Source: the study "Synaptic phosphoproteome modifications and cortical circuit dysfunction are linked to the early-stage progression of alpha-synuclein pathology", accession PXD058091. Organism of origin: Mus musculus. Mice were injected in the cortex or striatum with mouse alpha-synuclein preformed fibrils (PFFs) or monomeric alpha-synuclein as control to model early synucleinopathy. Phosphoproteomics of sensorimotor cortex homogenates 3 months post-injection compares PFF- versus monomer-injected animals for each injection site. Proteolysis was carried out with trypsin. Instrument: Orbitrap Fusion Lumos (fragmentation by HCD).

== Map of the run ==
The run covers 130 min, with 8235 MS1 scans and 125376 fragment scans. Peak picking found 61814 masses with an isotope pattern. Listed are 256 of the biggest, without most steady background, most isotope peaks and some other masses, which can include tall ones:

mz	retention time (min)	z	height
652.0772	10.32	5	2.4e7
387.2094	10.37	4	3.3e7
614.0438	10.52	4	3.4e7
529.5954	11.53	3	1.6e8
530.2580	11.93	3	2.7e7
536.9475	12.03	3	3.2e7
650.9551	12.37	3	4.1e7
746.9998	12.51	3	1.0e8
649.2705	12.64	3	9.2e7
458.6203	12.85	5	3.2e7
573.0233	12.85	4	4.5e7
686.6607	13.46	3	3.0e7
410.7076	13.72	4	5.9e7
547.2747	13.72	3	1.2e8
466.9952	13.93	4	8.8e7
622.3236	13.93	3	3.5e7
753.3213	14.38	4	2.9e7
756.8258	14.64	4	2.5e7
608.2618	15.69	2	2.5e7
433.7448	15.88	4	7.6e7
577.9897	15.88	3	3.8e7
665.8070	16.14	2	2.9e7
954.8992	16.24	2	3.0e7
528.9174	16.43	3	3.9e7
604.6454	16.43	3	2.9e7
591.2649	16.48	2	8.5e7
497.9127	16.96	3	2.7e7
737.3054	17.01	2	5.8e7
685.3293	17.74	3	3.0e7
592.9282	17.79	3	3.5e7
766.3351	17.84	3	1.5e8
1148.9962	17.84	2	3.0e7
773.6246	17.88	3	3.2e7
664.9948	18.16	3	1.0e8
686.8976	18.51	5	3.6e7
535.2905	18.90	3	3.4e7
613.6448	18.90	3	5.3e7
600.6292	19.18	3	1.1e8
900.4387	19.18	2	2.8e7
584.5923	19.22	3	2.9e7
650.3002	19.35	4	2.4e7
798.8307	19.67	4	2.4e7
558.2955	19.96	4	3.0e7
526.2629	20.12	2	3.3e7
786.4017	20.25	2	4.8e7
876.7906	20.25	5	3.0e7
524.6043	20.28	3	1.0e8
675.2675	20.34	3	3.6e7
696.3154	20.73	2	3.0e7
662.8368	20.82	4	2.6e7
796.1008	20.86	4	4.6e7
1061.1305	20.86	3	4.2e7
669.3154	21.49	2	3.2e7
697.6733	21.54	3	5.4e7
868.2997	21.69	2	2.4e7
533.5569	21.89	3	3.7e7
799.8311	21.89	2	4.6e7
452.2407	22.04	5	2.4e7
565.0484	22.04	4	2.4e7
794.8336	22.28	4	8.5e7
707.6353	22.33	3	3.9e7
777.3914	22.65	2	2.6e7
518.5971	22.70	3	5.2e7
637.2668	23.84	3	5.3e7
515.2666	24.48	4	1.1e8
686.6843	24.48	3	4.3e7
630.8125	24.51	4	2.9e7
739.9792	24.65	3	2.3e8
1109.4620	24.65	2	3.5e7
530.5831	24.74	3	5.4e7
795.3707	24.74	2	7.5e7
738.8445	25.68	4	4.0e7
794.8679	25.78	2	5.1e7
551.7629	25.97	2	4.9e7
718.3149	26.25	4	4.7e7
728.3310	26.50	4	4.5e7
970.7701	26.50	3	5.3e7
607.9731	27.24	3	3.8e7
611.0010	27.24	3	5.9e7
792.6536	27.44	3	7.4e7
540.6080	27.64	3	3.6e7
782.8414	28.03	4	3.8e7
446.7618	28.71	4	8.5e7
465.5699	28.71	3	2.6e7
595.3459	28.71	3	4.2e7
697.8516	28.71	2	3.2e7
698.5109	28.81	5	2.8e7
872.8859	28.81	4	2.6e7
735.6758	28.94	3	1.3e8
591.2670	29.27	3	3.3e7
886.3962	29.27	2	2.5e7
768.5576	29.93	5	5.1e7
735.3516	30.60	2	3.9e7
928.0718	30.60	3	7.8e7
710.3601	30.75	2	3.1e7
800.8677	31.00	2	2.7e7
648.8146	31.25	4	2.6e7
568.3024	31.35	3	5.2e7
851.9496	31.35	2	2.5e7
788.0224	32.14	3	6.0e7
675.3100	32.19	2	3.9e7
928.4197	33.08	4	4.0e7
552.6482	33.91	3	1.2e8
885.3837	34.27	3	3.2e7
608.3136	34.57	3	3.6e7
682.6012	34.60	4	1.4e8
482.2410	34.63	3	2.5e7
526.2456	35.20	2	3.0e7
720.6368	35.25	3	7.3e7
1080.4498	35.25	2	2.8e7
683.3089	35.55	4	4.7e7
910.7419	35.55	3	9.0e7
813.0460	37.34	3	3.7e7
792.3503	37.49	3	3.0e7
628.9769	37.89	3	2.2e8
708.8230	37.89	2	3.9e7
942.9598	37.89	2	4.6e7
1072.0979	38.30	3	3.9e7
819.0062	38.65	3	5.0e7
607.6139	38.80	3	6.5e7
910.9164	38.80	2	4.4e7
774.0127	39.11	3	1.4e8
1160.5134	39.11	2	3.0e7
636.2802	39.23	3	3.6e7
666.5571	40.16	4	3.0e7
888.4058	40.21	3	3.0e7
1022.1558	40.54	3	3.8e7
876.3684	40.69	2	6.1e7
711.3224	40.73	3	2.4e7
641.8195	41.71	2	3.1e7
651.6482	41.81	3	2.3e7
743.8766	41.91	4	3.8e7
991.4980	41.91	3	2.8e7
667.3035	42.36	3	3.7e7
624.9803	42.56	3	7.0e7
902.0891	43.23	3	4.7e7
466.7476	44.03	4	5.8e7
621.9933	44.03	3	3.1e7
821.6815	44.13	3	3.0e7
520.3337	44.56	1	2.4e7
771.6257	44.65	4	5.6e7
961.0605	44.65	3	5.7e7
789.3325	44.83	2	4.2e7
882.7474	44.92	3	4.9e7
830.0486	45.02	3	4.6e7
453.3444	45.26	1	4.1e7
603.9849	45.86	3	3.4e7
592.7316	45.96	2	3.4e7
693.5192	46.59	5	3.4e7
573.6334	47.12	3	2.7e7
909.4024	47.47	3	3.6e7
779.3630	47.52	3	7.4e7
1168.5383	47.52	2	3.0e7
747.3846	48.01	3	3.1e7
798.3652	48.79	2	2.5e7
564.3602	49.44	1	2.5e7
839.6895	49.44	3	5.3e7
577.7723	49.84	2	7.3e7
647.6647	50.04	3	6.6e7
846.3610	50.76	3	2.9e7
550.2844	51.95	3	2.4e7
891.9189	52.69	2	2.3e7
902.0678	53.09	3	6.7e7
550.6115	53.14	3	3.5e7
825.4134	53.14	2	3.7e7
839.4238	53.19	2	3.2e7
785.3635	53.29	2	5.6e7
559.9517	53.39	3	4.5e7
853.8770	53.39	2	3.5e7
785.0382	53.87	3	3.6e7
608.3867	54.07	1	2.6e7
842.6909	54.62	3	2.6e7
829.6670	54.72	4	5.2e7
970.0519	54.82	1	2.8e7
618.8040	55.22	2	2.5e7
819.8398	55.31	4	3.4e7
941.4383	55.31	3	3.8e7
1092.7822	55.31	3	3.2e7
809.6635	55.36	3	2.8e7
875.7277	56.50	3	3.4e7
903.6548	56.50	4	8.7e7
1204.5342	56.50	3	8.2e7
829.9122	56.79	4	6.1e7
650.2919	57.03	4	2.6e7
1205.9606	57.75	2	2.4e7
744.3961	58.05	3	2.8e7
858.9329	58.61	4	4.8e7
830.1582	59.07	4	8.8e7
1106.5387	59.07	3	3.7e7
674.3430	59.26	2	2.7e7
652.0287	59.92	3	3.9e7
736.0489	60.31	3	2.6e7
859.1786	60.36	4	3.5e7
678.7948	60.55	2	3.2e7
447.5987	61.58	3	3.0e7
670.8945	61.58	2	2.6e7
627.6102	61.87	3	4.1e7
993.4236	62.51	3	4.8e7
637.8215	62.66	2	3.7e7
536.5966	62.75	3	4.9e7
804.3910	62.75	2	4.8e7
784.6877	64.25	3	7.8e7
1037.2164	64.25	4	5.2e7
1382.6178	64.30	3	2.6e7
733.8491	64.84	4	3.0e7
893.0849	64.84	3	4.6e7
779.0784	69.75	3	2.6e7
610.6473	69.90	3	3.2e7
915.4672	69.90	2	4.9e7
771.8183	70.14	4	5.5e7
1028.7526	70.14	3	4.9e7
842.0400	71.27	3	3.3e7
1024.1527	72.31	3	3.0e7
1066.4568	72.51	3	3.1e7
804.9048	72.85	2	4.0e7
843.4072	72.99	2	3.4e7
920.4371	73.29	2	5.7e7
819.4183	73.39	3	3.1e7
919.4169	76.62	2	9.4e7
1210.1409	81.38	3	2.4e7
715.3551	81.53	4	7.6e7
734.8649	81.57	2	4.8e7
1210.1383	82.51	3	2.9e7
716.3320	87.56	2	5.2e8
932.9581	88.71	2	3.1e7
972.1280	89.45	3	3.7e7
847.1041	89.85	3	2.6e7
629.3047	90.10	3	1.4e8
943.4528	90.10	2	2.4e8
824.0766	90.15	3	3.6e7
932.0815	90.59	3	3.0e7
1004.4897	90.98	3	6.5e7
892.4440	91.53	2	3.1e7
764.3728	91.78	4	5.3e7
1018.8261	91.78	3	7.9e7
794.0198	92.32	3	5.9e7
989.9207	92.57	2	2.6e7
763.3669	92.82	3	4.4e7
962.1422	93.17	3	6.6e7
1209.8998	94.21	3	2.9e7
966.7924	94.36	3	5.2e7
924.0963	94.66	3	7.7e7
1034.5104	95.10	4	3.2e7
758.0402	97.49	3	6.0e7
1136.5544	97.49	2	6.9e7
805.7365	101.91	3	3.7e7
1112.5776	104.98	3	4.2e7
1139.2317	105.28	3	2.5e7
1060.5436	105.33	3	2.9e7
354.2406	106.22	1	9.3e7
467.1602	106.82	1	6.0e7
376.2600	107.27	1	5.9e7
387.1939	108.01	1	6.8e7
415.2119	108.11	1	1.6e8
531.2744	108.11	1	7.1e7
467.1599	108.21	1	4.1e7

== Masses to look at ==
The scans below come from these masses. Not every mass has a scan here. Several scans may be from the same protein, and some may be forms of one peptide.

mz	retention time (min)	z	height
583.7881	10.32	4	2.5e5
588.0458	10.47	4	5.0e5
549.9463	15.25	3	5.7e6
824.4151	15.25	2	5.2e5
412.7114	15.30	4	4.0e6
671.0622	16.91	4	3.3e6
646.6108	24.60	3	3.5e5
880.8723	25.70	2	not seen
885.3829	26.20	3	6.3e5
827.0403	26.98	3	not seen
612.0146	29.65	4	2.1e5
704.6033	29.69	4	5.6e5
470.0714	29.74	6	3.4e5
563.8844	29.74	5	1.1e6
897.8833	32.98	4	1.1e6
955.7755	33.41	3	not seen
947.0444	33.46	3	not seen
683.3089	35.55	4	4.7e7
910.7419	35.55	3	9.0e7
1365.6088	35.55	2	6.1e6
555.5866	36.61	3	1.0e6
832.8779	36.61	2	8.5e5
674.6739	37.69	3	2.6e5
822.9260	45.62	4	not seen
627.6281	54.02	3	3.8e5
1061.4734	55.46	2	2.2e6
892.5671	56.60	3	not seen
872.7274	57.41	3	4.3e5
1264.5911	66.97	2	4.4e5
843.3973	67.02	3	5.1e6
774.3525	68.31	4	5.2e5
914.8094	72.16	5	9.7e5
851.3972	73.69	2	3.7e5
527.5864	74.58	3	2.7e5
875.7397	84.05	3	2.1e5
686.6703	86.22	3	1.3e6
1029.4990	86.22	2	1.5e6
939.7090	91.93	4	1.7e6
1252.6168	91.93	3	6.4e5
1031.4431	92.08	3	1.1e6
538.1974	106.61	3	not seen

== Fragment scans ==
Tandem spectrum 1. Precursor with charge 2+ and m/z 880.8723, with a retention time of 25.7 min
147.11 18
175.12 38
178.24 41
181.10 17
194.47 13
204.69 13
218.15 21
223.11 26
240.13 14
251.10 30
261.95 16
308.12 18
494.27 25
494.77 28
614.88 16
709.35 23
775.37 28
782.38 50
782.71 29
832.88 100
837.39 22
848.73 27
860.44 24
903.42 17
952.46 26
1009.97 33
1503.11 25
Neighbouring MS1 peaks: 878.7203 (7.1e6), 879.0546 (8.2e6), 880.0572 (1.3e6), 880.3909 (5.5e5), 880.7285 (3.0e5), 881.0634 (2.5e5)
Best hit: SYGSQPNS(+79.97)PTSEDLAK (75%); SYGS(+79.97)QPNSPTSEDLAK (15%)
Fragment matches for the first candidate: b2 251.10 | a2 223.11 | y8 860.44 | y2 218.15 | b3 308.12 | y1 147.11

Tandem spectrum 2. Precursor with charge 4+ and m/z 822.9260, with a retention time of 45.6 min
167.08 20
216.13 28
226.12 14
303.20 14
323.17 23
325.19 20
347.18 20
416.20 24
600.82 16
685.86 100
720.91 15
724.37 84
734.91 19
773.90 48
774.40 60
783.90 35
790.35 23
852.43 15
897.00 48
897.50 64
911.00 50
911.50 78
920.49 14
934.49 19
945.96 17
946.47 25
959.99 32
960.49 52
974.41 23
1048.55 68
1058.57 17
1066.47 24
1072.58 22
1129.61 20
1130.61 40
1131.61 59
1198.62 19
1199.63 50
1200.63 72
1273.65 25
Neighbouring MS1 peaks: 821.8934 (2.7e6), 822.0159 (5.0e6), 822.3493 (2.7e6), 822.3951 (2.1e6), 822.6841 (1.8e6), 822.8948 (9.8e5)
Best hit: RANS(+79.97)VQAARPAPAPVPSPAPPQPVQPGPPGGSR (60%)
Fragment matches: y14^2 685.86 | y8 724.37 | y19^2 911.50 | y11 1048.55 | b19^2+i 960.49 | b19-H3PO4^2 911.00 | b15^2 783.90 | b19^2 959.99 | y13 1273.65 | internal-PPQ 323.17 | internal-QPV 325.19 | b15-H3PO4^2 734.91 | y10-NH3 934.49 | y9 852.43

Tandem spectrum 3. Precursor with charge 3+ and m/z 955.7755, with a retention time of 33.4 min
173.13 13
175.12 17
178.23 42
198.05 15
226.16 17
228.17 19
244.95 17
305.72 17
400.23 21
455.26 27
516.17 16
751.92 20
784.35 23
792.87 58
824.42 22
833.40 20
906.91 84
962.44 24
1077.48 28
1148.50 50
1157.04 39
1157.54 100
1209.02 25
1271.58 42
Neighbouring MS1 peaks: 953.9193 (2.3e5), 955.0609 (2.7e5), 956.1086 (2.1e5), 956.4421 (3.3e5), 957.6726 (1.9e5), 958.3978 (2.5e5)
Best hit: VKSGT(+79.97)PPRPGSVTNMQADEC(+57.02)TATPQR (55%); VKS(+79.97)GTPPRPGSVTNMQADEC(+57.02)TATPQR (30%)
Fragment matches for the first candidate: y21^2+i 1157.54 | y10 1148.50 | y21^2 1157.04 | y9 1077.48 | b5-H3PO4 455.26 | y8 962.44 | y3 400.23 | y7 833.40 | b2 228.17 | y1 175.12

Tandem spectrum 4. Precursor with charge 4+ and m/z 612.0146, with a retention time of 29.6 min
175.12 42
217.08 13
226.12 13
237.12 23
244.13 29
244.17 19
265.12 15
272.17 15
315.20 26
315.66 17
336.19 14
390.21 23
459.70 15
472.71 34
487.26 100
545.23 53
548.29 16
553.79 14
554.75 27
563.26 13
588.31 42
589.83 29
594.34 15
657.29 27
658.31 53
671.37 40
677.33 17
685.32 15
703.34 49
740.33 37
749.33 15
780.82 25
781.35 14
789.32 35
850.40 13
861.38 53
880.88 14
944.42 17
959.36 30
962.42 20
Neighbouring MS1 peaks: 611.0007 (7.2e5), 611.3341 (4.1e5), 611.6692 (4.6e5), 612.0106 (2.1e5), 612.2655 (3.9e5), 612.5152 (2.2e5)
Best hit: ERDSGLEDGRES(+79.97)PSFDTPSQR (85%); ERDSGLEDGRESPS(+79.97)FDTPSQR (5%)
Fragment matches for the first candidate: y4 487.26 | b6 658.31 | b5 545.23 | y6 703.34 | y5 588.31 | y1 175.12 | b14-H2O^2 789.32 | y4^2 244.13 | b12-H3PO4^2 657.29 | y3 390.21 | y6-H2O 685.32 | b14-H3PO4^2 749.33 | y7 850.40 | internal-DT 217.08

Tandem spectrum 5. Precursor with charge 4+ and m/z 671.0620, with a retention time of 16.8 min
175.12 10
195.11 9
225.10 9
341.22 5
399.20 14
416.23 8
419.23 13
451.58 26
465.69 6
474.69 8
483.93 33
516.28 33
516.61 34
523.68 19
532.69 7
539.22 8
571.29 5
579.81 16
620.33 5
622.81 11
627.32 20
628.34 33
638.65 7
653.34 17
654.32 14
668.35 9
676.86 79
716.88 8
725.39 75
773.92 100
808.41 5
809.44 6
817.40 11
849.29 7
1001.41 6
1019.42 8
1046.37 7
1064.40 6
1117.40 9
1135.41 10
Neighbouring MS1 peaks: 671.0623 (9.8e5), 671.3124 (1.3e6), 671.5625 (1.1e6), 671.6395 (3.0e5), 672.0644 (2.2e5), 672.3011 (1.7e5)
Best hit: SHSGTS(+79.97)PDNTAPPPPPPRPQPSHSR (50%); SHS(+79.97)GTSPDNTAPPPPPPRPQPSHSR (25%); SHSGT(+79.97)SPDNTAPPPPPPRPQPSHSR (10%); S(+79.97)HSGTSPDNTAPPPPPPRPQPSHSR (5%)
Fragment matches for the first candidate: y14^2 773.92 | y12^2 676.86 | y13^2 725.39 | y14^3+i 516.61 | y13^3 483.93 | y11^2 628.34 | y14^3 516.28 | y12^3 451.58 | b10-H2O^2 523.68 | y10^2 579.81 | y11^3 419.23 | b11 1135.41 | y1 175.12 | b11-H2O 1117.40 | internal-PP 195.11 | y12-NH3^2 668.35 | b2 225.10 | y13-NH3^2 716.88 | b6-H3PO4 539.22 | b10-H2O 1046.37 | b10^2 532.69 | b8 849.29 | y15^2 809.44 | y7 808.41 | y10-NH3^2 571.29

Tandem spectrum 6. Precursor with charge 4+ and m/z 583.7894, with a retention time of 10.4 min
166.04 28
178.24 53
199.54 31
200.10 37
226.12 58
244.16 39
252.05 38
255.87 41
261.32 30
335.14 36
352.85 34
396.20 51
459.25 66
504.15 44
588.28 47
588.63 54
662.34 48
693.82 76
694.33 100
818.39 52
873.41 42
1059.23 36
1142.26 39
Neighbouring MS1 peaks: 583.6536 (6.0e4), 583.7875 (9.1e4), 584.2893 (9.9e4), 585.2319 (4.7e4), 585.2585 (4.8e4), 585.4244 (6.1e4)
Best hit: (-17.03)-QQRPPGGNKPQQHGDHQPGSAK (60%)
Fragment matches: y13^2+i 694.33 | y13^2 693.82 | y5 459.25 | b8 818.39 | b3 396.20 | b16^2 873.41

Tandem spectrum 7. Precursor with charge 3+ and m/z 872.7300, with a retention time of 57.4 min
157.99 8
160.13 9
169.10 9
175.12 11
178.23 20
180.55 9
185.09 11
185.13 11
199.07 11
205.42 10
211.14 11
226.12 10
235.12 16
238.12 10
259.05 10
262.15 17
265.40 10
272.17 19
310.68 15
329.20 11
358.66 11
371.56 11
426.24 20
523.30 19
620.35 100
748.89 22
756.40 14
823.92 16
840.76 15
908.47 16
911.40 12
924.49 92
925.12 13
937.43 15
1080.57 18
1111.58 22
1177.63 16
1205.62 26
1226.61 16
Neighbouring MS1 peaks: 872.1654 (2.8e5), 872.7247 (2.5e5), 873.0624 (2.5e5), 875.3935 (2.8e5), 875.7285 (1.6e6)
Best hit: LAASYSSDSENQGSYS(+79.97)GVIPPPPGR (35%); LAASYSSDSENQGS(+79.97)YSGVIPPPPGR (15%); LAASYSSDSENQGSY(+79.97)SGVIPPPPGR (15%); LAAS(+79.97)YSSDSENQGSYSGVIPPPPGR (5%)
Fragment matches for the first candidate: y6 620.35 | y4 426.24 | y5 523.30 | y5^2 262.15 | y6^2 310.68 | y17^2 911.40 | y3 329.20 | b2 185.13 | y1 175.12

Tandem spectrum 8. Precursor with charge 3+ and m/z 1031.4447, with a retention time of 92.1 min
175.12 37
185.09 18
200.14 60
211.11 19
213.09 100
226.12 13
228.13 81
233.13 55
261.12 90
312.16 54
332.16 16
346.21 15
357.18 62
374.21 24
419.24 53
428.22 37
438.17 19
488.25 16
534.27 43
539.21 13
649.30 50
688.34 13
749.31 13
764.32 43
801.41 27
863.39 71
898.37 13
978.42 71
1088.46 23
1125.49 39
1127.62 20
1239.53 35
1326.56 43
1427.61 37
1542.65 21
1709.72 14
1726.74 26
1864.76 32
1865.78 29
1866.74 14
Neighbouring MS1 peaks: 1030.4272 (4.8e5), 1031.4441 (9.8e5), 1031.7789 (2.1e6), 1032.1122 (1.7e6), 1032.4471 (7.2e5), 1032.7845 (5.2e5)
Best hit: NLEAPYIPDVSS(+79.97)PSDTSNFDVDDDMLR (90%)
Fragment matches: internal-PD 213.09 | internal-PY 261.12 | b2 228.13 | y7 863.39 | y8 978.42 | b3 357.18 | a2 200.14 | internal-PY-CO 233.13 | internal-PDV 312.16 | y3 419.24 | y5 649.30 | y6 764.32 | y11 1326.56 | y4 534.27 | y9 1125.49 | y1 175.12 | b4 428.22 | y12 1427.61 | y10 1239.53 | b7 801.41 | y15 1726.74 | internal-PYI 374.21 | y13 1542.65 | b2-NH3 211.11 | internal-PS 185.09 | internal-APY 332.16 | b6 688.34 | y16-H3PO4^2 898.37

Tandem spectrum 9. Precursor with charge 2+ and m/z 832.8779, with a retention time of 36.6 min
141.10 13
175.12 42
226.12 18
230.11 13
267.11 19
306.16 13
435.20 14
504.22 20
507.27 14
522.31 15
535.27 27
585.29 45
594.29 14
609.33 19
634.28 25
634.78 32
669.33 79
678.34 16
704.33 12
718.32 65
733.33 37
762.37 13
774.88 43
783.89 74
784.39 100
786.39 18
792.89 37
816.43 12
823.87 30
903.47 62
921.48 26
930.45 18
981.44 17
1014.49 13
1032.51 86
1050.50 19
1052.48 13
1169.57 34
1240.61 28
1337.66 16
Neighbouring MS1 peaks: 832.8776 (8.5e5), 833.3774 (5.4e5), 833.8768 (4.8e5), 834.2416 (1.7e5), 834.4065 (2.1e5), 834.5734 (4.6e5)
Best hit: AGTPAHES(+79.97)PQSSIFR (95%)
Fragment matches: precursor-H3PO4^2+i 784.39 | y9-H3PO4 1032.51 | y12-H3PO4^2 669.33 | precursor-H3PO4^2 783.89 | y12^2 718.32 | y8-H3PO4 903.47 | y10-H3PO4^2 585.29 | y1 175.12 | b8-H3PO4 733.33 | y10-H3PO4 1169.57 | y10^2+i 634.78 | precursor-H2O^2 823.87 | y11-H3PO4 1240.61 | b6 535.27 | y10^2 634.28 | internal-HE 267.11 | y5 609.33 | internal-PQ 226.12 | y12-H3PO4 1337.66 | y4 522.31 | a6 507.27 | internal-PAHE 435.20 | internal-PAH 306.16 | b3 230.11 | y7-H2O 816.43

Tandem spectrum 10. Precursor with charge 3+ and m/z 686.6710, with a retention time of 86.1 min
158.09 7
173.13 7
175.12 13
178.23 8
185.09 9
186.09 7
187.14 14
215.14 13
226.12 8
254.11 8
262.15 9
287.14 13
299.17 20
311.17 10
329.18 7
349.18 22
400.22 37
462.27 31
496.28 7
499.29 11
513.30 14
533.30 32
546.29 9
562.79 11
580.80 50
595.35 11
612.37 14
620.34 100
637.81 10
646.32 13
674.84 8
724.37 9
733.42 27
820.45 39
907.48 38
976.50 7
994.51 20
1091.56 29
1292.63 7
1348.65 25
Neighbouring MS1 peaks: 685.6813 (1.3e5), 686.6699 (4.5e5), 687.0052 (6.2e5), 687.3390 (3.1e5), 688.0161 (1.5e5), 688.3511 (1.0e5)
Best hit: LTNALVGMS(+79.97)PSSSLSALSSR (99%)
Fragment matches: y6 620.34 | y12-H3PO4^2 580.80 | y8 820.45 | y9 907.48 | b4 400.22 | y5 533.30 | y4 462.27 | y11 1091.56 | y7 733.42 | y14-H3PO4 1348.65 | y3 349.18 | y10 994.51 | internal-NAL 299.17 | a2 187.14 | b6 612.37 | b5 513.30 | y13-H3PO4^2 646.32 | internal-TNA 287.14 | y1 175.12 | b2 215.14 | b6-NH3 595.35 | b3-H2O 311.17 | y15-H3PO4^2 724.37 | y2 262.15 | y11^2 546.29 | internal-PS 185.09 | y14-H3PO4^2 674.84 | y10-H2O 976.50 | b5-NH3 496.28 | y1-NH3 158.09 | b3 329.18 | internal-NA 186.09

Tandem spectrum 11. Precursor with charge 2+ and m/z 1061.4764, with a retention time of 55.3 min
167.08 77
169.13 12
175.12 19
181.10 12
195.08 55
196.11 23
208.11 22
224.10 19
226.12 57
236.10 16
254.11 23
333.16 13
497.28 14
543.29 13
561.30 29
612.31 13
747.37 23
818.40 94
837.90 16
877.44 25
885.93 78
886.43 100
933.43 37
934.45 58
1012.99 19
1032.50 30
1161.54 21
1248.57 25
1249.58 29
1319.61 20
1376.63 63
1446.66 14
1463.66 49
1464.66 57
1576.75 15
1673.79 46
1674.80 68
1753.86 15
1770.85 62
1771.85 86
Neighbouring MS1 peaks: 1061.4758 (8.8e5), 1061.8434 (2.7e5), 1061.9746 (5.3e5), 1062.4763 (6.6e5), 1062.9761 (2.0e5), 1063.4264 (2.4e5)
Best hit: SS(+79.97)PPPLSGASEVDAGELGSER (70%); S(+79.97)SPPPLSGASEVDAGELGSER (30%)
Fragment matches for the first candidate: y18^2+i 886.43 | y8 818.40 | y18+i 1771.85 | y18^2 885.93 | y17+i 1674.80 | y14 1376.63 | y18 1770.85 | y19^2 934.45 | y15+i 1464.66 | y15 1463.66 | y17 1673.79 | y9 933.43 | y10 1032.50 | y12+i 1249.58 | y5 561.30 | y12 1248.57 | b3-H3PO4 254.11 | y7 747.37 | y11 1161.54 | y13 1319.61 | y1 175.12 | y16 1576.75 | y5-H2O 543.29

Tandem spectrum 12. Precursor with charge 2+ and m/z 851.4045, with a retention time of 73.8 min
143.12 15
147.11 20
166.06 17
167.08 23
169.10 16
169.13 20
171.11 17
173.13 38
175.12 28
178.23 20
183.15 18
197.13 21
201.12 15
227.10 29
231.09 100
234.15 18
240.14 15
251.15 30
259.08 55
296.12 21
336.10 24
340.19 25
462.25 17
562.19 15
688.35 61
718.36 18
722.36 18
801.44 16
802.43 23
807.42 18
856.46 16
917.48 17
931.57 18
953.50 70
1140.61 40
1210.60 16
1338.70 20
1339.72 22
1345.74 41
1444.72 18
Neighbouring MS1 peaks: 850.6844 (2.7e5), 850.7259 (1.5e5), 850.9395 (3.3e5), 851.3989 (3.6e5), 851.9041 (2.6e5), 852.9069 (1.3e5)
Best hit: PAS(+79.97)PEPELLPELDSK (99%)
Fragment matches: y6 688.35 | y10 1140.61 | internal-PEL 340.19 | b3 336.10 | precursor-H3PO4^2 802.43 | y1 147.11 | y2 234.15 | y13-H3PO4^2 718.36 | y7 801.44 | b2 169.10 | b5 562.19

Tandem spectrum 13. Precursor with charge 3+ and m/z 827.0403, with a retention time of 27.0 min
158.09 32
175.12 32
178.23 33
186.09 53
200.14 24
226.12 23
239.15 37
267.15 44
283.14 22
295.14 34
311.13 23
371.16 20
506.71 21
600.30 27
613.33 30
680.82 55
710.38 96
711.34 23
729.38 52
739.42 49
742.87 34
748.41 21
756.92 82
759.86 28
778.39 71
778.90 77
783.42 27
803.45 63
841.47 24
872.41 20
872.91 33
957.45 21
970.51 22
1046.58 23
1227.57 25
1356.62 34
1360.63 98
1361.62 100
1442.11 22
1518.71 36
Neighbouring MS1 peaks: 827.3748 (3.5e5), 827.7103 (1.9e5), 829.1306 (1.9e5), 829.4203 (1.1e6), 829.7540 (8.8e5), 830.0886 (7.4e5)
Best hit: NAGQVVS(+79.97)PQSAPAC(+57.02)AENKNDVSR (90%)
Fragment matches: y12+i 1361.62 | y12 1360.63 | y12^2 680.82 | b2 186.09 | y14 1518.71 | y16^2+i 872.91 | y1 175.12 | a2 158.09 | y14^2 759.86 | b4 371.16 | y16^2 872.41

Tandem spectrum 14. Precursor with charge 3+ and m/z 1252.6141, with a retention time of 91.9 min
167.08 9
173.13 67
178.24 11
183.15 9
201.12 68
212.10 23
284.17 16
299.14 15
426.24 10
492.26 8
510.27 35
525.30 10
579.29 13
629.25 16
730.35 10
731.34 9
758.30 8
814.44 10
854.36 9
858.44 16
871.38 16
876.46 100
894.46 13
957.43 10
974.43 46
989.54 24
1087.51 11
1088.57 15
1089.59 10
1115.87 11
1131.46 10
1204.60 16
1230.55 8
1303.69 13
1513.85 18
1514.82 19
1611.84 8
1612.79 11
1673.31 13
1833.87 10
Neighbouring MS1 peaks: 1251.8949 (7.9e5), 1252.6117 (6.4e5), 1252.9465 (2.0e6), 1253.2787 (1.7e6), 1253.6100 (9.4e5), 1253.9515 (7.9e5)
Best hit: SLLPNSSQDELMEVEKSEQPLSQVLPSLS(+79.97)PEHK (90%)
Fragment matches: y8-H3PO4 876.46 | b2 201.12 | a2 173.13 | y8 974.43 | y4 510.27 | y9-H3PO4 989.54 | internal-PN 212.10 | y14-H3PO4 1513.85 | y2 284.17 | internal-PNSSQD 629.25 | internal-PNS 299.14 | y29^2 1673.31 | y12-H3PO4 1303.69 | y5-H3PO4 579.29 | y9 1087.51 | internal-QPLS 426.24 | b5 525.30 | y14 1611.84 | y4-H2O 492.26

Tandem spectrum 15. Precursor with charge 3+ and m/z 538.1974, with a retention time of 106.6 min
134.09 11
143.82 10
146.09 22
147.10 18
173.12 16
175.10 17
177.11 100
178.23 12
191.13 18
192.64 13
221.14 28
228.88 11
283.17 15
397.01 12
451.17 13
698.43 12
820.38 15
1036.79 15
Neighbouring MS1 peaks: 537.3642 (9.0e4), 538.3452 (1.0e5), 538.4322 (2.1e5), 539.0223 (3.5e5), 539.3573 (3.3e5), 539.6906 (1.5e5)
Best hit: unidentified

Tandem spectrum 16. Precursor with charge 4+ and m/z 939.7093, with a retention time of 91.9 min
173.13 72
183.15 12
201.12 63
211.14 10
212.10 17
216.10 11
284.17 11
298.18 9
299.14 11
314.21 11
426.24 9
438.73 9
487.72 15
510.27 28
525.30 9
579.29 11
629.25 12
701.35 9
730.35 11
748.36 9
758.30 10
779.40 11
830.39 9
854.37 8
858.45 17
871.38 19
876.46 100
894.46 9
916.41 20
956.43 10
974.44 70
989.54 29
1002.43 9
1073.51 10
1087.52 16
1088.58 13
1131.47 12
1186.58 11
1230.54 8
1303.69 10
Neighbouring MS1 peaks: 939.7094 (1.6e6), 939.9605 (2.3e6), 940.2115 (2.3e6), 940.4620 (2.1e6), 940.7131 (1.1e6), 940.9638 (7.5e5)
The same neutral mass as scan 14, at another charge and at about the same time. The peaks in common include that scan's b2, b5, y2, y4, y8 and y9.
Best hit: SLLPNSSQDELMEVEKSEQPLSQVLPSLS(+79.97)PEHK (85%)
Fragment matches: y8-H3PO4 876.46 | a2 173.13 | y8 974.44 | b2 201.12 | y9-H3PO4 989.54 | y4 510.27 | internal-PN 212.10 | y9 1087.52 | y8^2 487.72 | internal-PNSSQD 629.25 | internal-LP-CO 183.15 | y7-H3PO4 779.40 | y2 284.17 | internal-PNS 299.14 | y5-H3PO4 579.29 | internal-SQ 216.10 | b3 314.21 | y8-H2O 956.43 | y12-H3PO4 1303.69 | internal-LP 211.14 | internal-PLS 298.18 | y12^2 701.35 | b5 525.30 | internal-QPLS 426.24 | y8-H3PO4^2 438.73

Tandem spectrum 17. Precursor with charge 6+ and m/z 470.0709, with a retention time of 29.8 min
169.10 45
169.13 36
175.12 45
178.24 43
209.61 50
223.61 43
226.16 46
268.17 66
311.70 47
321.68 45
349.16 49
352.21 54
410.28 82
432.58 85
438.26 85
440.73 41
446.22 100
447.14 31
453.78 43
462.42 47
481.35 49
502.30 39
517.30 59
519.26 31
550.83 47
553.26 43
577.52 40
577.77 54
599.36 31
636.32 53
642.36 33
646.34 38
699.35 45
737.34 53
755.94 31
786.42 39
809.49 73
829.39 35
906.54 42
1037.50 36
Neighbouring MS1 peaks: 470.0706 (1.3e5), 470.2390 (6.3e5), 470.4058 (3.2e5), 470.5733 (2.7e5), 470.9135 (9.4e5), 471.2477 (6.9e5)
Best hit: KIPAVPN(+0.98)GTAAHGEAEPHGGHSGPELQR (85%)
Fragment matches: b4 410.28 | internal-PAV 268.17 | b7-H2O^2 352.21 | y12^2 636.32 | y22^3 737.34 | internal-PHGG 349.16 | y5^2 321.68 | y1 175.12 | y7 786.42 | y16^2 829.39 | y5 642.36 | y10^2 519.26

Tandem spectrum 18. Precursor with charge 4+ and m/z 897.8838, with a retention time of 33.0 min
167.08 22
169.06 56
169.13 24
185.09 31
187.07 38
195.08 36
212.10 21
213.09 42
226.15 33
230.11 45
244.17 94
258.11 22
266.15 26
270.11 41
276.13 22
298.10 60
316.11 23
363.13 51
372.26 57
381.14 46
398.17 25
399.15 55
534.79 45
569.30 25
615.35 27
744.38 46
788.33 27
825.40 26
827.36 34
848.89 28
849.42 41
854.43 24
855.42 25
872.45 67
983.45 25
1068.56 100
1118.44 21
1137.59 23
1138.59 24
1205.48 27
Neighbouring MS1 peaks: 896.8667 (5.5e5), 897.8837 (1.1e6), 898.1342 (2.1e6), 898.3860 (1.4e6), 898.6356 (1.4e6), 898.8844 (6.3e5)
Best hit: EGETQSGTFEHESQSDFQNSQS(+79.97)PVQEQDKPK (85%)
Fragment matches: y9 1068.56 | y2 244.17 | y7 872.45 | b3-H2O 298.10 | y3 372.26 | b2-H2O 169.06 | b4-H2O 399.15 | y6 744.38 | y9^2 534.79 | internal-TQ 230.11 | b2 187.07 | y2-H2O 226.15 | y5 615.35 | y7-NH3 855.42 | y10-H3PO4^2 569.30 | y10-H3PO4+i 1138.59 | y7-H2O 854.43 | y10-H3PO4 1137.59 | b3 316.11 | internal-QE 258.11 | internal-FQ 276.13 | internal-TQ-H2O 212.10

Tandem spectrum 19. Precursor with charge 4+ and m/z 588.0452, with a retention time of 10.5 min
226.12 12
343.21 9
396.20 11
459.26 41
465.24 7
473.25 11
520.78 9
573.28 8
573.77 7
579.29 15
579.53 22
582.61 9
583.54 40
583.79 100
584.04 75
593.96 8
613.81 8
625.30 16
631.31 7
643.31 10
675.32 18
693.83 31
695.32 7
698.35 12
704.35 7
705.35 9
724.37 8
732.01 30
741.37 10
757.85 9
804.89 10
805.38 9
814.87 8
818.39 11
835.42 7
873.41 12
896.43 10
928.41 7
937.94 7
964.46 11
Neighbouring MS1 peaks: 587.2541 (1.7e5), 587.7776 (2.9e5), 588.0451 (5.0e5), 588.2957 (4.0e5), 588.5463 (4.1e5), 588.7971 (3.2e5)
Best hit: QQRPPGGNKPQQHGDHQPGSAK (90%)
Fragment matches: precursor-NH3^4 583.79 | precursor-NH3^4+i 584.04 | y5 459.26 | precursor-H2O^4 583.54 | y13^2 693.83 | y20^3 698.35 | b16-NH3^2 873.41 | internal-PQ 226.12 | b8-NH3 818.39 | b3-NH3 396.20 | b9-H2O^2 473.25 | b15-NH3^2 804.89 | y9 896.43 | y7 724.37 | b8 835.42 | b7-NH3 704.35

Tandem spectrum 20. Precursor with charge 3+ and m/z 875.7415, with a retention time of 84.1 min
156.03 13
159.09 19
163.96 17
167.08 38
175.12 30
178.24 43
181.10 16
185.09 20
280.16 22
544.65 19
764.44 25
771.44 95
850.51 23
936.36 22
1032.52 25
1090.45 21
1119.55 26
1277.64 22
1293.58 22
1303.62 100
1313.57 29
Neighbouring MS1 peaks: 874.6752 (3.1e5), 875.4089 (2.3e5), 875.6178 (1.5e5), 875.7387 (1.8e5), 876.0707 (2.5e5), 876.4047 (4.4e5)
Best hit: DPSMS(+79.97)PLGAATLTPSSTC(+57.02)PSLIEGR (60%); DPS(+79.97)MSPLGAATLTPSSTC(+57.02)PSLIEGR (15%); DPSMSPLGAATLT(+79.97)PSSTC(+57.02)PSLIEGR (10%)
Fragment matches for the first candidate: y12 1303.62 | y7 771.44 | y1 175.12 | y10 1119.55 | y9 1032.52 | b9 936.36 | a2 185.09 | y3^2 181.10

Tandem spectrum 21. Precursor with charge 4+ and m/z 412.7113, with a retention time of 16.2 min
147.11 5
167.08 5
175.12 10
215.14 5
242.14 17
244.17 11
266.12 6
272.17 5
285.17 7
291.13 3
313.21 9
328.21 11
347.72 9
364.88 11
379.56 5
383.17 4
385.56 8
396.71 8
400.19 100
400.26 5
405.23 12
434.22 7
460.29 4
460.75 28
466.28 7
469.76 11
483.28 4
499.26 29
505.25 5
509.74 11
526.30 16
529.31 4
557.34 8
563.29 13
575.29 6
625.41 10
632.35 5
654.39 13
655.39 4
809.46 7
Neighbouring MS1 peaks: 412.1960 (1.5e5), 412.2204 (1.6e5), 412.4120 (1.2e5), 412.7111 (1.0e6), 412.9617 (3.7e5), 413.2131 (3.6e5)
Best hit: RAGDVLEDS(+79.97)PKRPK (99%)
Fragment matches: b4 400.19 | b5 499.26 | y9-H3PO4^2 526.30 | y7-H3PO4^2 405.23 | y2 244.17 | y8-H3PO4^2 469.76 | y8-H2O^2 509.74 | y5 625.41 | y6-H3PO4^2 347.72 | y5^2 313.21 | y6^2 396.71 | y7-H3PO4 809.46 | b3 285.17 | y9^2 575.29 | y1 147.11 | y3 400.26 | b4-NH3 383.17

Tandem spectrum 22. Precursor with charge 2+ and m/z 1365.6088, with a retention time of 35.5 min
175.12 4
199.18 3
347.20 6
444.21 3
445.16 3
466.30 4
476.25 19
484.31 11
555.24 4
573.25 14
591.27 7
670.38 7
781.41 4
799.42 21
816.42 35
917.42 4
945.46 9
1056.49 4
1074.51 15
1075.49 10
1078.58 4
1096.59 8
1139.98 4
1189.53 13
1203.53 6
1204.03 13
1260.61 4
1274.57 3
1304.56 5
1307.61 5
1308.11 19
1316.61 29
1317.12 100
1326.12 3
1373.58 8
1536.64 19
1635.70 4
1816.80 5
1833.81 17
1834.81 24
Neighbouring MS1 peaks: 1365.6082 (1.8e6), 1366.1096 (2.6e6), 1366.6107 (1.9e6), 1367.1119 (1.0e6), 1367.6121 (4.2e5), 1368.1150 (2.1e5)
Best hit: LLKEGEEPTVYS(+79.97)DDEEPKDETAR (99%)
Fragment matches: y7 816.42 | precursor-H3PO4^2 1316.61 | y16-H3PO4+i 1834.81 | b7 799.42 | y4 476.25 | y13-H3PO4 1536.64 | y16-H3PO4 1833.81 | y9 1074.51 | y10 1189.53 | y21-H3PO4^2+i 1204.03 | b4 484.31 | y8 945.46 | b10 1096.59 | y12-H3PO4 1373.58 | b6 670.38 | y5 591.27 | y21-H3PO4^2 1203.53 | y3 347.20 | b16-H3PO4 1816.80 | y11 1304.56 | y1 175.12 | b4-H2O 466.30 | b7-H2O 781.41 | y9-H2O 1056.49 | b10-H2O 1078.58 | y16-H3PO4^2 917.42 | internal-KEGE 444.21 | internal-EGEE 445.16 | a2 199.18

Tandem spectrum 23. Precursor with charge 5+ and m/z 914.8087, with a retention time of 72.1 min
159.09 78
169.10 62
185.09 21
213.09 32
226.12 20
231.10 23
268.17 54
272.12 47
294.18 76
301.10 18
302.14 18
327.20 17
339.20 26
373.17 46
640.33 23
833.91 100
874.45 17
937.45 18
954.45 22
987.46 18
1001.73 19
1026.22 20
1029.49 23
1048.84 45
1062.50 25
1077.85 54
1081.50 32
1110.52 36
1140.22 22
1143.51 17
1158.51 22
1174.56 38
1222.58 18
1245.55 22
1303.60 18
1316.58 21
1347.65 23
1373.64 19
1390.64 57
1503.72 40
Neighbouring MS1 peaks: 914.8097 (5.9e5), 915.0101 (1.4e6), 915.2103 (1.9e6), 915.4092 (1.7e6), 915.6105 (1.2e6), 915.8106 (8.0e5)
Best hit: AAETPAVASC(+57.02)WS(+79.97)GPQVS(+79.97)PEHKELSHSPPRENSFESSLEFK (15%); AAETPAVAS(+79.97)C(+57.02)WSGPQVS(+79.97)PEHKELSHSPPRENSFESSLEFK (10%); AAETPAVASC(+57.02)WSGPQVS(+79.97)PEHKELSHS(+79.97)PPRENSFESSLEFK (5%); AAETPAVASC(+57.02)WS(+79.97)GPQVSPEHKELSHS(+79.97)PPRENSFESSLEFK (5%)
Fragment matches for the first candidate: y14^2 833.91 | imm W 159.09 | y2 294.18 | internal-PA 169.10 | internal-PAV 268.17 | b3 272.12 | b4 373.17 | internal-ET-H2O 213.09 | internal-PAVA 339.20 | b7 640.33 | internal-ET 231.10 | y23-NH3^2 1347.65 | internal-SP 185.09 | internal-PQ 226.12 | y16-NH3^2 937.45 | internal-AET 302.14
Probably mixed in: GVGIISEGNETVEDIAAR/2 at m/z 915.46, with b4 327.20 | y11 1174.56 | y12 1303.60 | y13 1390.64 | y14 1503.72

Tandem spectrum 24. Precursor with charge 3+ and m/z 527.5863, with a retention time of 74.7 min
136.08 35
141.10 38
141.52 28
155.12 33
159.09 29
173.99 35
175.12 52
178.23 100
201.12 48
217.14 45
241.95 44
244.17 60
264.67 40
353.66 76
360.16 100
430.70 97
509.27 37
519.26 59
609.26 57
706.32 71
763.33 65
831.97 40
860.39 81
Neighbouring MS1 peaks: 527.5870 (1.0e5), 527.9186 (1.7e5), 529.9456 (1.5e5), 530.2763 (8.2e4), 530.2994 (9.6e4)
Best hit: IDMIFTPGPPST(+79.97)PK (75%); IDMIFTPGPPS(+79.97)TPK (15%)
Fragment matches for the first candidate: b3 360.16 | y8^2 430.70 | y8 860.39 | y6^2 353.66 | y6 706.32 | y7 763.33 | y2 244.17 | y5 609.26 | a2 201.12

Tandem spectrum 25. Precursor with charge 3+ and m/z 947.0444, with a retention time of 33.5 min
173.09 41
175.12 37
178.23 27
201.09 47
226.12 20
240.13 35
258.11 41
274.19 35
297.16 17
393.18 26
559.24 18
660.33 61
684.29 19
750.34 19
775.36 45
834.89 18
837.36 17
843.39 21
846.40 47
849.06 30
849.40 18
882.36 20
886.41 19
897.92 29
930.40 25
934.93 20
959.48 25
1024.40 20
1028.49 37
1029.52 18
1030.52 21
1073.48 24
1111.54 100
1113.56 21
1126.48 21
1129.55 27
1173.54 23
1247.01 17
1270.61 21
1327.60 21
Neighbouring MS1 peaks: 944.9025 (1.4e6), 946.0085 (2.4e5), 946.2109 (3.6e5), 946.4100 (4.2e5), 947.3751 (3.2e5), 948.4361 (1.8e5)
Best hit: AEGYEKT(+79.97)DDVS(+79.97)EKTS(+79.97)LADQEEVR (55%); AEGY(+79.97)EKTDDVS(+79.97)EKTS(+79.97)LADQEEVR (15%); AEGY(+79.97)EKT(+79.97)DDVSEKTS(+79.97)LADQEEVR (10%)
Fragment matches for the first candidate: y5 660.33 | b2 201.09 | y7 846.40 | y6 775.36 | b3 258.11 | a2 173.09 | y1 175.12 | y9-H3PO4 1028.49 | y2 274.19 | y10-H3PO4 1129.55 | y8 959.48 | y9 1126.48

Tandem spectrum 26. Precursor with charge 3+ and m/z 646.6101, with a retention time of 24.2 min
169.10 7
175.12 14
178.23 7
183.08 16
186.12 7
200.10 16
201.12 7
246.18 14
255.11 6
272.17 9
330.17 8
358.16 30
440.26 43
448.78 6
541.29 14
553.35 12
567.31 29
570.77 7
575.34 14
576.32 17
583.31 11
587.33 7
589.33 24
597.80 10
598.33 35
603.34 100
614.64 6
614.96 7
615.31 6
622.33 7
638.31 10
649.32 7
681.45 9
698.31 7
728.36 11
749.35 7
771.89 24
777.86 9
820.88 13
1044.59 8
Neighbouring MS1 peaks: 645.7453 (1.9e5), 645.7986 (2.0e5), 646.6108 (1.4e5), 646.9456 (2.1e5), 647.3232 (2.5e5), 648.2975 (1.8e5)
Best hit: AQSGTDS(+79.97)S(+79.97)PEHKIPAPR (25%); AQSGT(+79.97)DSS(+79.97)PEHKIPAPR (20%); AQS(+79.97)GTDSS(+79.97)PEHKIPAPR (20%); AQS(+79.97)GT(+79.97)DSSPEHKIPAPR (10%)
Fragment matches for the first candidate: y4 440.26 | b2 200.10 | b2-NH3 183.08 | y1 175.12 | y15-H3PO4^2 820.88 | y5 553.35 | y6 681.45 | y2 272.17 | y9 1044.59

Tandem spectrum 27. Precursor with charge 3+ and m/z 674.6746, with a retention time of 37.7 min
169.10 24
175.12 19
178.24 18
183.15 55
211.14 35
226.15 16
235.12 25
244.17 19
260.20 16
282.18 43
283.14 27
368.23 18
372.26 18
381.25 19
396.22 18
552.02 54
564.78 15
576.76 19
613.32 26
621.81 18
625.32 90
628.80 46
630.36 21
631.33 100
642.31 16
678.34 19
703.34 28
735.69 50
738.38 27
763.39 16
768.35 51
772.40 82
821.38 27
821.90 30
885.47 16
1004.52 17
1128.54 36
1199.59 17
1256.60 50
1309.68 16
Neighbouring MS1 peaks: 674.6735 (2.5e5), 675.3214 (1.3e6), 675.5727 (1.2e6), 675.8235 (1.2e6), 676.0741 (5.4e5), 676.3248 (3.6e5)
Best hit: APLVPHSGS(+79.97)IEKAEIHEK (35%); APLVPHS(+79.97)GSIEKAEIHEK (20%)
Fragment matches for the first candidate: y14-H3PO4^2 772.40 | b3 282.18 | y14^2 821.38 | b2 169.10 | b4 381.25 | y12-H3PO4 1309.68

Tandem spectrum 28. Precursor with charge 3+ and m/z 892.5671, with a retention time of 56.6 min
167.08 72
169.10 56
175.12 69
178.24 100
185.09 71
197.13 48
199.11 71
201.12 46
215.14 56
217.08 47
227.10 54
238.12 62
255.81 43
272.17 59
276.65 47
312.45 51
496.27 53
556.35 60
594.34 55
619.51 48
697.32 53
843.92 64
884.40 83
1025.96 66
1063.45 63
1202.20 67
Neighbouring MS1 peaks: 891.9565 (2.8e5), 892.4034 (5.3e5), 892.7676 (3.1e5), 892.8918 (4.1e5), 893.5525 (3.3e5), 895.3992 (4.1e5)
Best hit: none found

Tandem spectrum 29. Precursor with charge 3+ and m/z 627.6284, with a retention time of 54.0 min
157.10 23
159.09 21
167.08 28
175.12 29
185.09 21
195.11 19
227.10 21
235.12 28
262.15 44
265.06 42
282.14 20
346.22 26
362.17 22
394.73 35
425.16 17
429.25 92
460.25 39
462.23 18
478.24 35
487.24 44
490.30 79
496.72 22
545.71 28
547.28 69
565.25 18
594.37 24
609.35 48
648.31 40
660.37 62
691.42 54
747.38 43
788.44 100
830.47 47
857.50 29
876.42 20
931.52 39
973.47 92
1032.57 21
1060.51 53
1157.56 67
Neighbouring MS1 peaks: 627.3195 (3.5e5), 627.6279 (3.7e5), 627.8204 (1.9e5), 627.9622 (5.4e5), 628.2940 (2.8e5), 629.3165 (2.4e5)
Best hit: RS(+79.97)SHDWTTGLLSPSTR (50%); RSS(+79.97)HDWTTGLLSPSTR (50%)
Fragment matches for the first candidate: y5 547.28 | y6 660.37 | y8 830.47 | y9 931.52 | y4 460.25 | y1 175.12 | b9-H2O^2 545.71 | imm W 159.09 | y10 1032.57 | b5-H3PO4 565.25 | b6^2 425.16

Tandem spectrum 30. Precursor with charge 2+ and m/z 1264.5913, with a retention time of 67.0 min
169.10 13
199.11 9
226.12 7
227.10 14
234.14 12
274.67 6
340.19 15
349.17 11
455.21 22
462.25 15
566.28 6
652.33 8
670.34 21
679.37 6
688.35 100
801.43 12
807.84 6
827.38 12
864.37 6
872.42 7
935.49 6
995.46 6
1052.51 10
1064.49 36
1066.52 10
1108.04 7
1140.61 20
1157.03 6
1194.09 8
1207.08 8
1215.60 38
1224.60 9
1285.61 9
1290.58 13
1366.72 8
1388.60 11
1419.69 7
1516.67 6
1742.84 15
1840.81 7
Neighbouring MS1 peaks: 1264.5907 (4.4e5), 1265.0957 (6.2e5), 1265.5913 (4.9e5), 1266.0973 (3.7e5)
Relative to scan 12, the neutral mass is about 826.37 Da heavier. Shared peaks include scan 12's y2, y6, y7 and y10. Moved by the same mass: that scan's b2 to 995.46 (b9 here).
Best hit: TPQPC(+57.02)SRPAS(+79.97)PEPELLPELDSK (99%)
Fragment matches: y6 688.35 | precursor-H3PO4^2 1215.60 | b10-H3PO4 1064.49 | internal-PELD 455.21 | y6-H2O 670.34 | y10 1140.61 | y4 462.25 | internal-PEL 340.19 | b16-H3PO4 1742.84 | internal-PE 227.10 | internal-PA 169.10 | b12-H3PO4 1290.58 | b7 827.38 | y2 234.14 | y7 801.43 | y3 349.17 | y19-H3PO4^2 1052.51 | b2 199.11 | y12 1366.72 | internal-PQ 226.12 | b16 1840.81 | y20-NH3^2 1157.03 | internal-PEPEL 566.28 | b9 995.46 | b14-H3PO4 1516.67 | internal-PEPELL 679.37 | b14^2 807.84 | b15^2 864.37

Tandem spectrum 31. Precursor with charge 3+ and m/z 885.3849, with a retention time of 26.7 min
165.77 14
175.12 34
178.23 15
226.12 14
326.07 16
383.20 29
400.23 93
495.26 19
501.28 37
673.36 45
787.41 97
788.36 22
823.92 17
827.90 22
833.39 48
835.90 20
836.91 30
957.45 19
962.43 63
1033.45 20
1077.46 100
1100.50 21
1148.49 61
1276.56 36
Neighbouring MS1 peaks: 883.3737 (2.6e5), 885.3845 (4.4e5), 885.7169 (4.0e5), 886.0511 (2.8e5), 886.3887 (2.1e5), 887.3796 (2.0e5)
Best hit: SGT(+79.97)PPRPGSVTNM(+15.99)QADEC(+57.02)TATPQR (65%); S(+79.97)GTPPRPGSVTNM(+15.99)QADEC(+57.02)TATPQR (20%)
Fragment matches for the first candidate: y9 1077.46 | y3 400.23 | y8 962.43 | y10 1148.49 | y7 833.39 | y6 673.36 | y4 501.28 | y11 1276.56 | y1 175.12 | y3-NH3 383.20 | b3 326.07 | internal-PQ 226.12

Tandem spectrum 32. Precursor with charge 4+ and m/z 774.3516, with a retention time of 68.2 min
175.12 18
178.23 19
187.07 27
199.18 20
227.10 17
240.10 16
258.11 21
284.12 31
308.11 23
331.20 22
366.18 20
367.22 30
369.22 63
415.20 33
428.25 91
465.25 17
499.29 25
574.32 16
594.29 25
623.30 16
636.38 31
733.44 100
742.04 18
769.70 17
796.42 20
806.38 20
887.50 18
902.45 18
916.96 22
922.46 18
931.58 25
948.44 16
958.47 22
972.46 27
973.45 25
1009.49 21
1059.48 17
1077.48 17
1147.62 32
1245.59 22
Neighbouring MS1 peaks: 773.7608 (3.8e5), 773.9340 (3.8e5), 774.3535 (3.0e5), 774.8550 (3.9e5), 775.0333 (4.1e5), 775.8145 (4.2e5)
Best hit: LIDLEDSADVGEQPGEVGYSGS(+79.97)PAEAPPSK (85%)
Fragment matches: y4 428.25 | internal-PGE 284.12 | b9 972.46 | y5 499.29 | y3 331.20 | y11-H3PO4 1009.49 | a2 199.18 | y17-H3PO4^2 806.38 | y8 796.42 | y10-H3PO4 922.46

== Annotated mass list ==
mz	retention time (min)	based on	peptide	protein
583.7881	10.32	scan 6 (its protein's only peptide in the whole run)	(-17.03)-QQRPPGGNKPQQHGDHQPGSAK (uncertain)	Ctif, if the peptide is right (rests on one peptide)
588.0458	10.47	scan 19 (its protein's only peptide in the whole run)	QQRPPGGNKPQQHGDHQPGSAK	Ctif (rests on one peptide)
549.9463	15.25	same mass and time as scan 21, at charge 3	RAGDVLEDS(+79.97)PKRPK	Hdgf
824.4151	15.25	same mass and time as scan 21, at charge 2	RAGDVLEDS(+79.97)PKRPK	Hdgf
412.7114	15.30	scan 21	RAGDVLEDS(+79.97)PKRPK	Hdgf
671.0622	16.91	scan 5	SHSGTS(+79.97)PDNTAPPPPPPRPQPSHSR (site uncertain)	Reps1
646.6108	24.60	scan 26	AQSGTDS(+79.97)S(+79.97)PEHKIPAPR (only a guess)	Srrm2, if the peptide is right
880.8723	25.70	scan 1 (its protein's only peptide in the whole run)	SYGSQPNS(+79.97)PTSEDLAK (site uncertain)	Cgnl1 (rests on one peptide)
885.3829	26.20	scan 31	SGT(+79.97)PPRPGSVTNM(+15.99)QADEC(+57.02)TATPQR (site uncertain)	Srrm2
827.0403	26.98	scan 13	NAGQVVS(+79.97)PQSAPAC(+57.02)AENKNDVSR	Slc4a10
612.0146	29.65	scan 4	ERDSGLEDGRES(+79.97)PSFDTPSQR (site uncertain)	Slc4a10
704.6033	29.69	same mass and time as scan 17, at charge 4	KIPAVPN(+0.98)GTAAHGEAEPHGGHSGPELQR	Slc4a10
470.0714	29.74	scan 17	KIPAVPN(+0.98)GTAAHGEAEPHGGHSGPELQR	Slc4a10
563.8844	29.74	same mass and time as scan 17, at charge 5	KIPAVPN(+0.98)GTAAHGEAEPHGGHSGPELQR	Slc4a10
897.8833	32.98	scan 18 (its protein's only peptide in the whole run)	EGETQSGTFEHESQSDFQNSQS(+79.97)PVQEQDKPK	Rbm6 (rests on one peptide)
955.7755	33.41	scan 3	VKSGT(+79.97)PPRPGSVTNMQADEC(+57.02)TATPQR (site uncertain)	Srrm2
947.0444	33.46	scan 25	AEGYEKT(+79.97)DDVS(+79.97)EKTS(+79.97)LADQEEVR (uncertain)	Atp8a1, if the peptide is right
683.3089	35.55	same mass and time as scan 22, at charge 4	LLKEGEEPTVYS(+79.97)DDEEPKDETAR	Pgrmc1
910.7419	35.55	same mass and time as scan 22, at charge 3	LLKEGEEPTVYS(+79.97)DDEEPKDETAR	Pgrmc1
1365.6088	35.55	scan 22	LLKEGEEPTVYS(+79.97)DDEEPKDETAR	Pgrmc1
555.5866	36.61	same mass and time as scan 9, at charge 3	AGTPAHES(+79.97)PQSSIFR	Fam13c
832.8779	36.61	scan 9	AGTPAHES(+79.97)PQSSIFR	Fam13c
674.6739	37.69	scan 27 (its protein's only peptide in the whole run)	APLVPHSGS(+79.97)IEKAEIHEK (only a guess)	Znf830, if the peptide is right (rests on one peptide)
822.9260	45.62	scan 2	RANS(+79.97)VQAARPAPAPVPSPAPPQPVQPGPPGGSR (uncertain)	Rph3a, if the peptide is right
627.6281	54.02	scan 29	RS(+79.97)SHDWTTGLLSPSTR (site uncertain)	Sphkap
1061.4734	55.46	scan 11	SS(+79.97)PPPLSGASEVDAGELGSER (site uncertain)	Dpy19l1
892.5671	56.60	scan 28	no label	-
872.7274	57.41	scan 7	LAASYSSDSENQGSYS(+79.97)GVIPPPPGR (only a guess)	Reps1, if the peptide is right
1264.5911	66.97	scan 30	TPQPC(+57.02)SRPAS(+79.97)PEPELLPELDSK	Kif1a
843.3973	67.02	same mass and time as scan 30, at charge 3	TPQPC(+57.02)SRPAS(+79.97)PEPELLPELDSK	Kif1a
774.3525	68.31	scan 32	LIDLEDSADVGEQPGEVGYSGS(+79.97)PAEAPPSK	Reps1
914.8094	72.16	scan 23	AAETPAVASC(+57.02)WS(+79.97)GPQVS(+79.97)PEHKELSHSPPRENSFESSLEFK (only a guess)	Srrm2, if the peptide is right
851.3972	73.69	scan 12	PAS(+79.97)PEPELLPELDSK	Kif1a
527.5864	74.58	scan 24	IDMIFTPGPPST(+79.97)PK (site uncertain)	Kcnq3
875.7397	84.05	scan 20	DPSMS(+79.97)PLGAATLTPSSTC(+57.02)PSLIEGR (site uncertain)	Kif1a
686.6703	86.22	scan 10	LTNALVGMS(+79.97)PSSSLSALSSR	a variant or close relative of Kif1a
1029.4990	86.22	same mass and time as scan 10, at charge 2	LTNALVGMS(+79.97)PSSSLSALSSR	a variant or close relative of Kif1a
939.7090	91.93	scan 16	SLLPNSSQDELMEVEKSEQPLSQVLPSLS(+79.97)PEHK	Srrm2
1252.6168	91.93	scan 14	SLLPNSSQDELMEVEKSEQPLSQVLPSLS(+79.97)PEHK	Srrm2
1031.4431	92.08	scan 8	NLEAPYIPDVSS(+79.97)PSDTSNFDVDDDMLR	Cdc42bpb
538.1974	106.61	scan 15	no label	-

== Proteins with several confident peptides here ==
- Scans 3, 14, 16 and 31: 3 peptides of Serine/arginine repetitive matrix protein 2 (Srrm2, Q8BTI8). These scans cover residues 819-844 and 1188-1220 of its 2703 residues. Scans 23 and 26 may belong here too.
- Scans 4, 13 and 17: 3 peptides of Sodium-driven chloride bicarbonate exchanger (Slc4a10, Q5DTL9). These scans cover residues 78-98, 255-277 and 451-478 of its 1118 residues.
- Scans 5 and 32: 2 peptides of RalBP1-associated Eps domain-containing protein 1 (Reps1, O54916). These scans cover residues 371-400 and 534-558 of its 795 residues. Scan 7 may belong here too.
- Scans 10, 12, 20 and 30: 4 peptides of Kinesin-like protein KIF1A (Kif1a, P33173) or of its close relatives.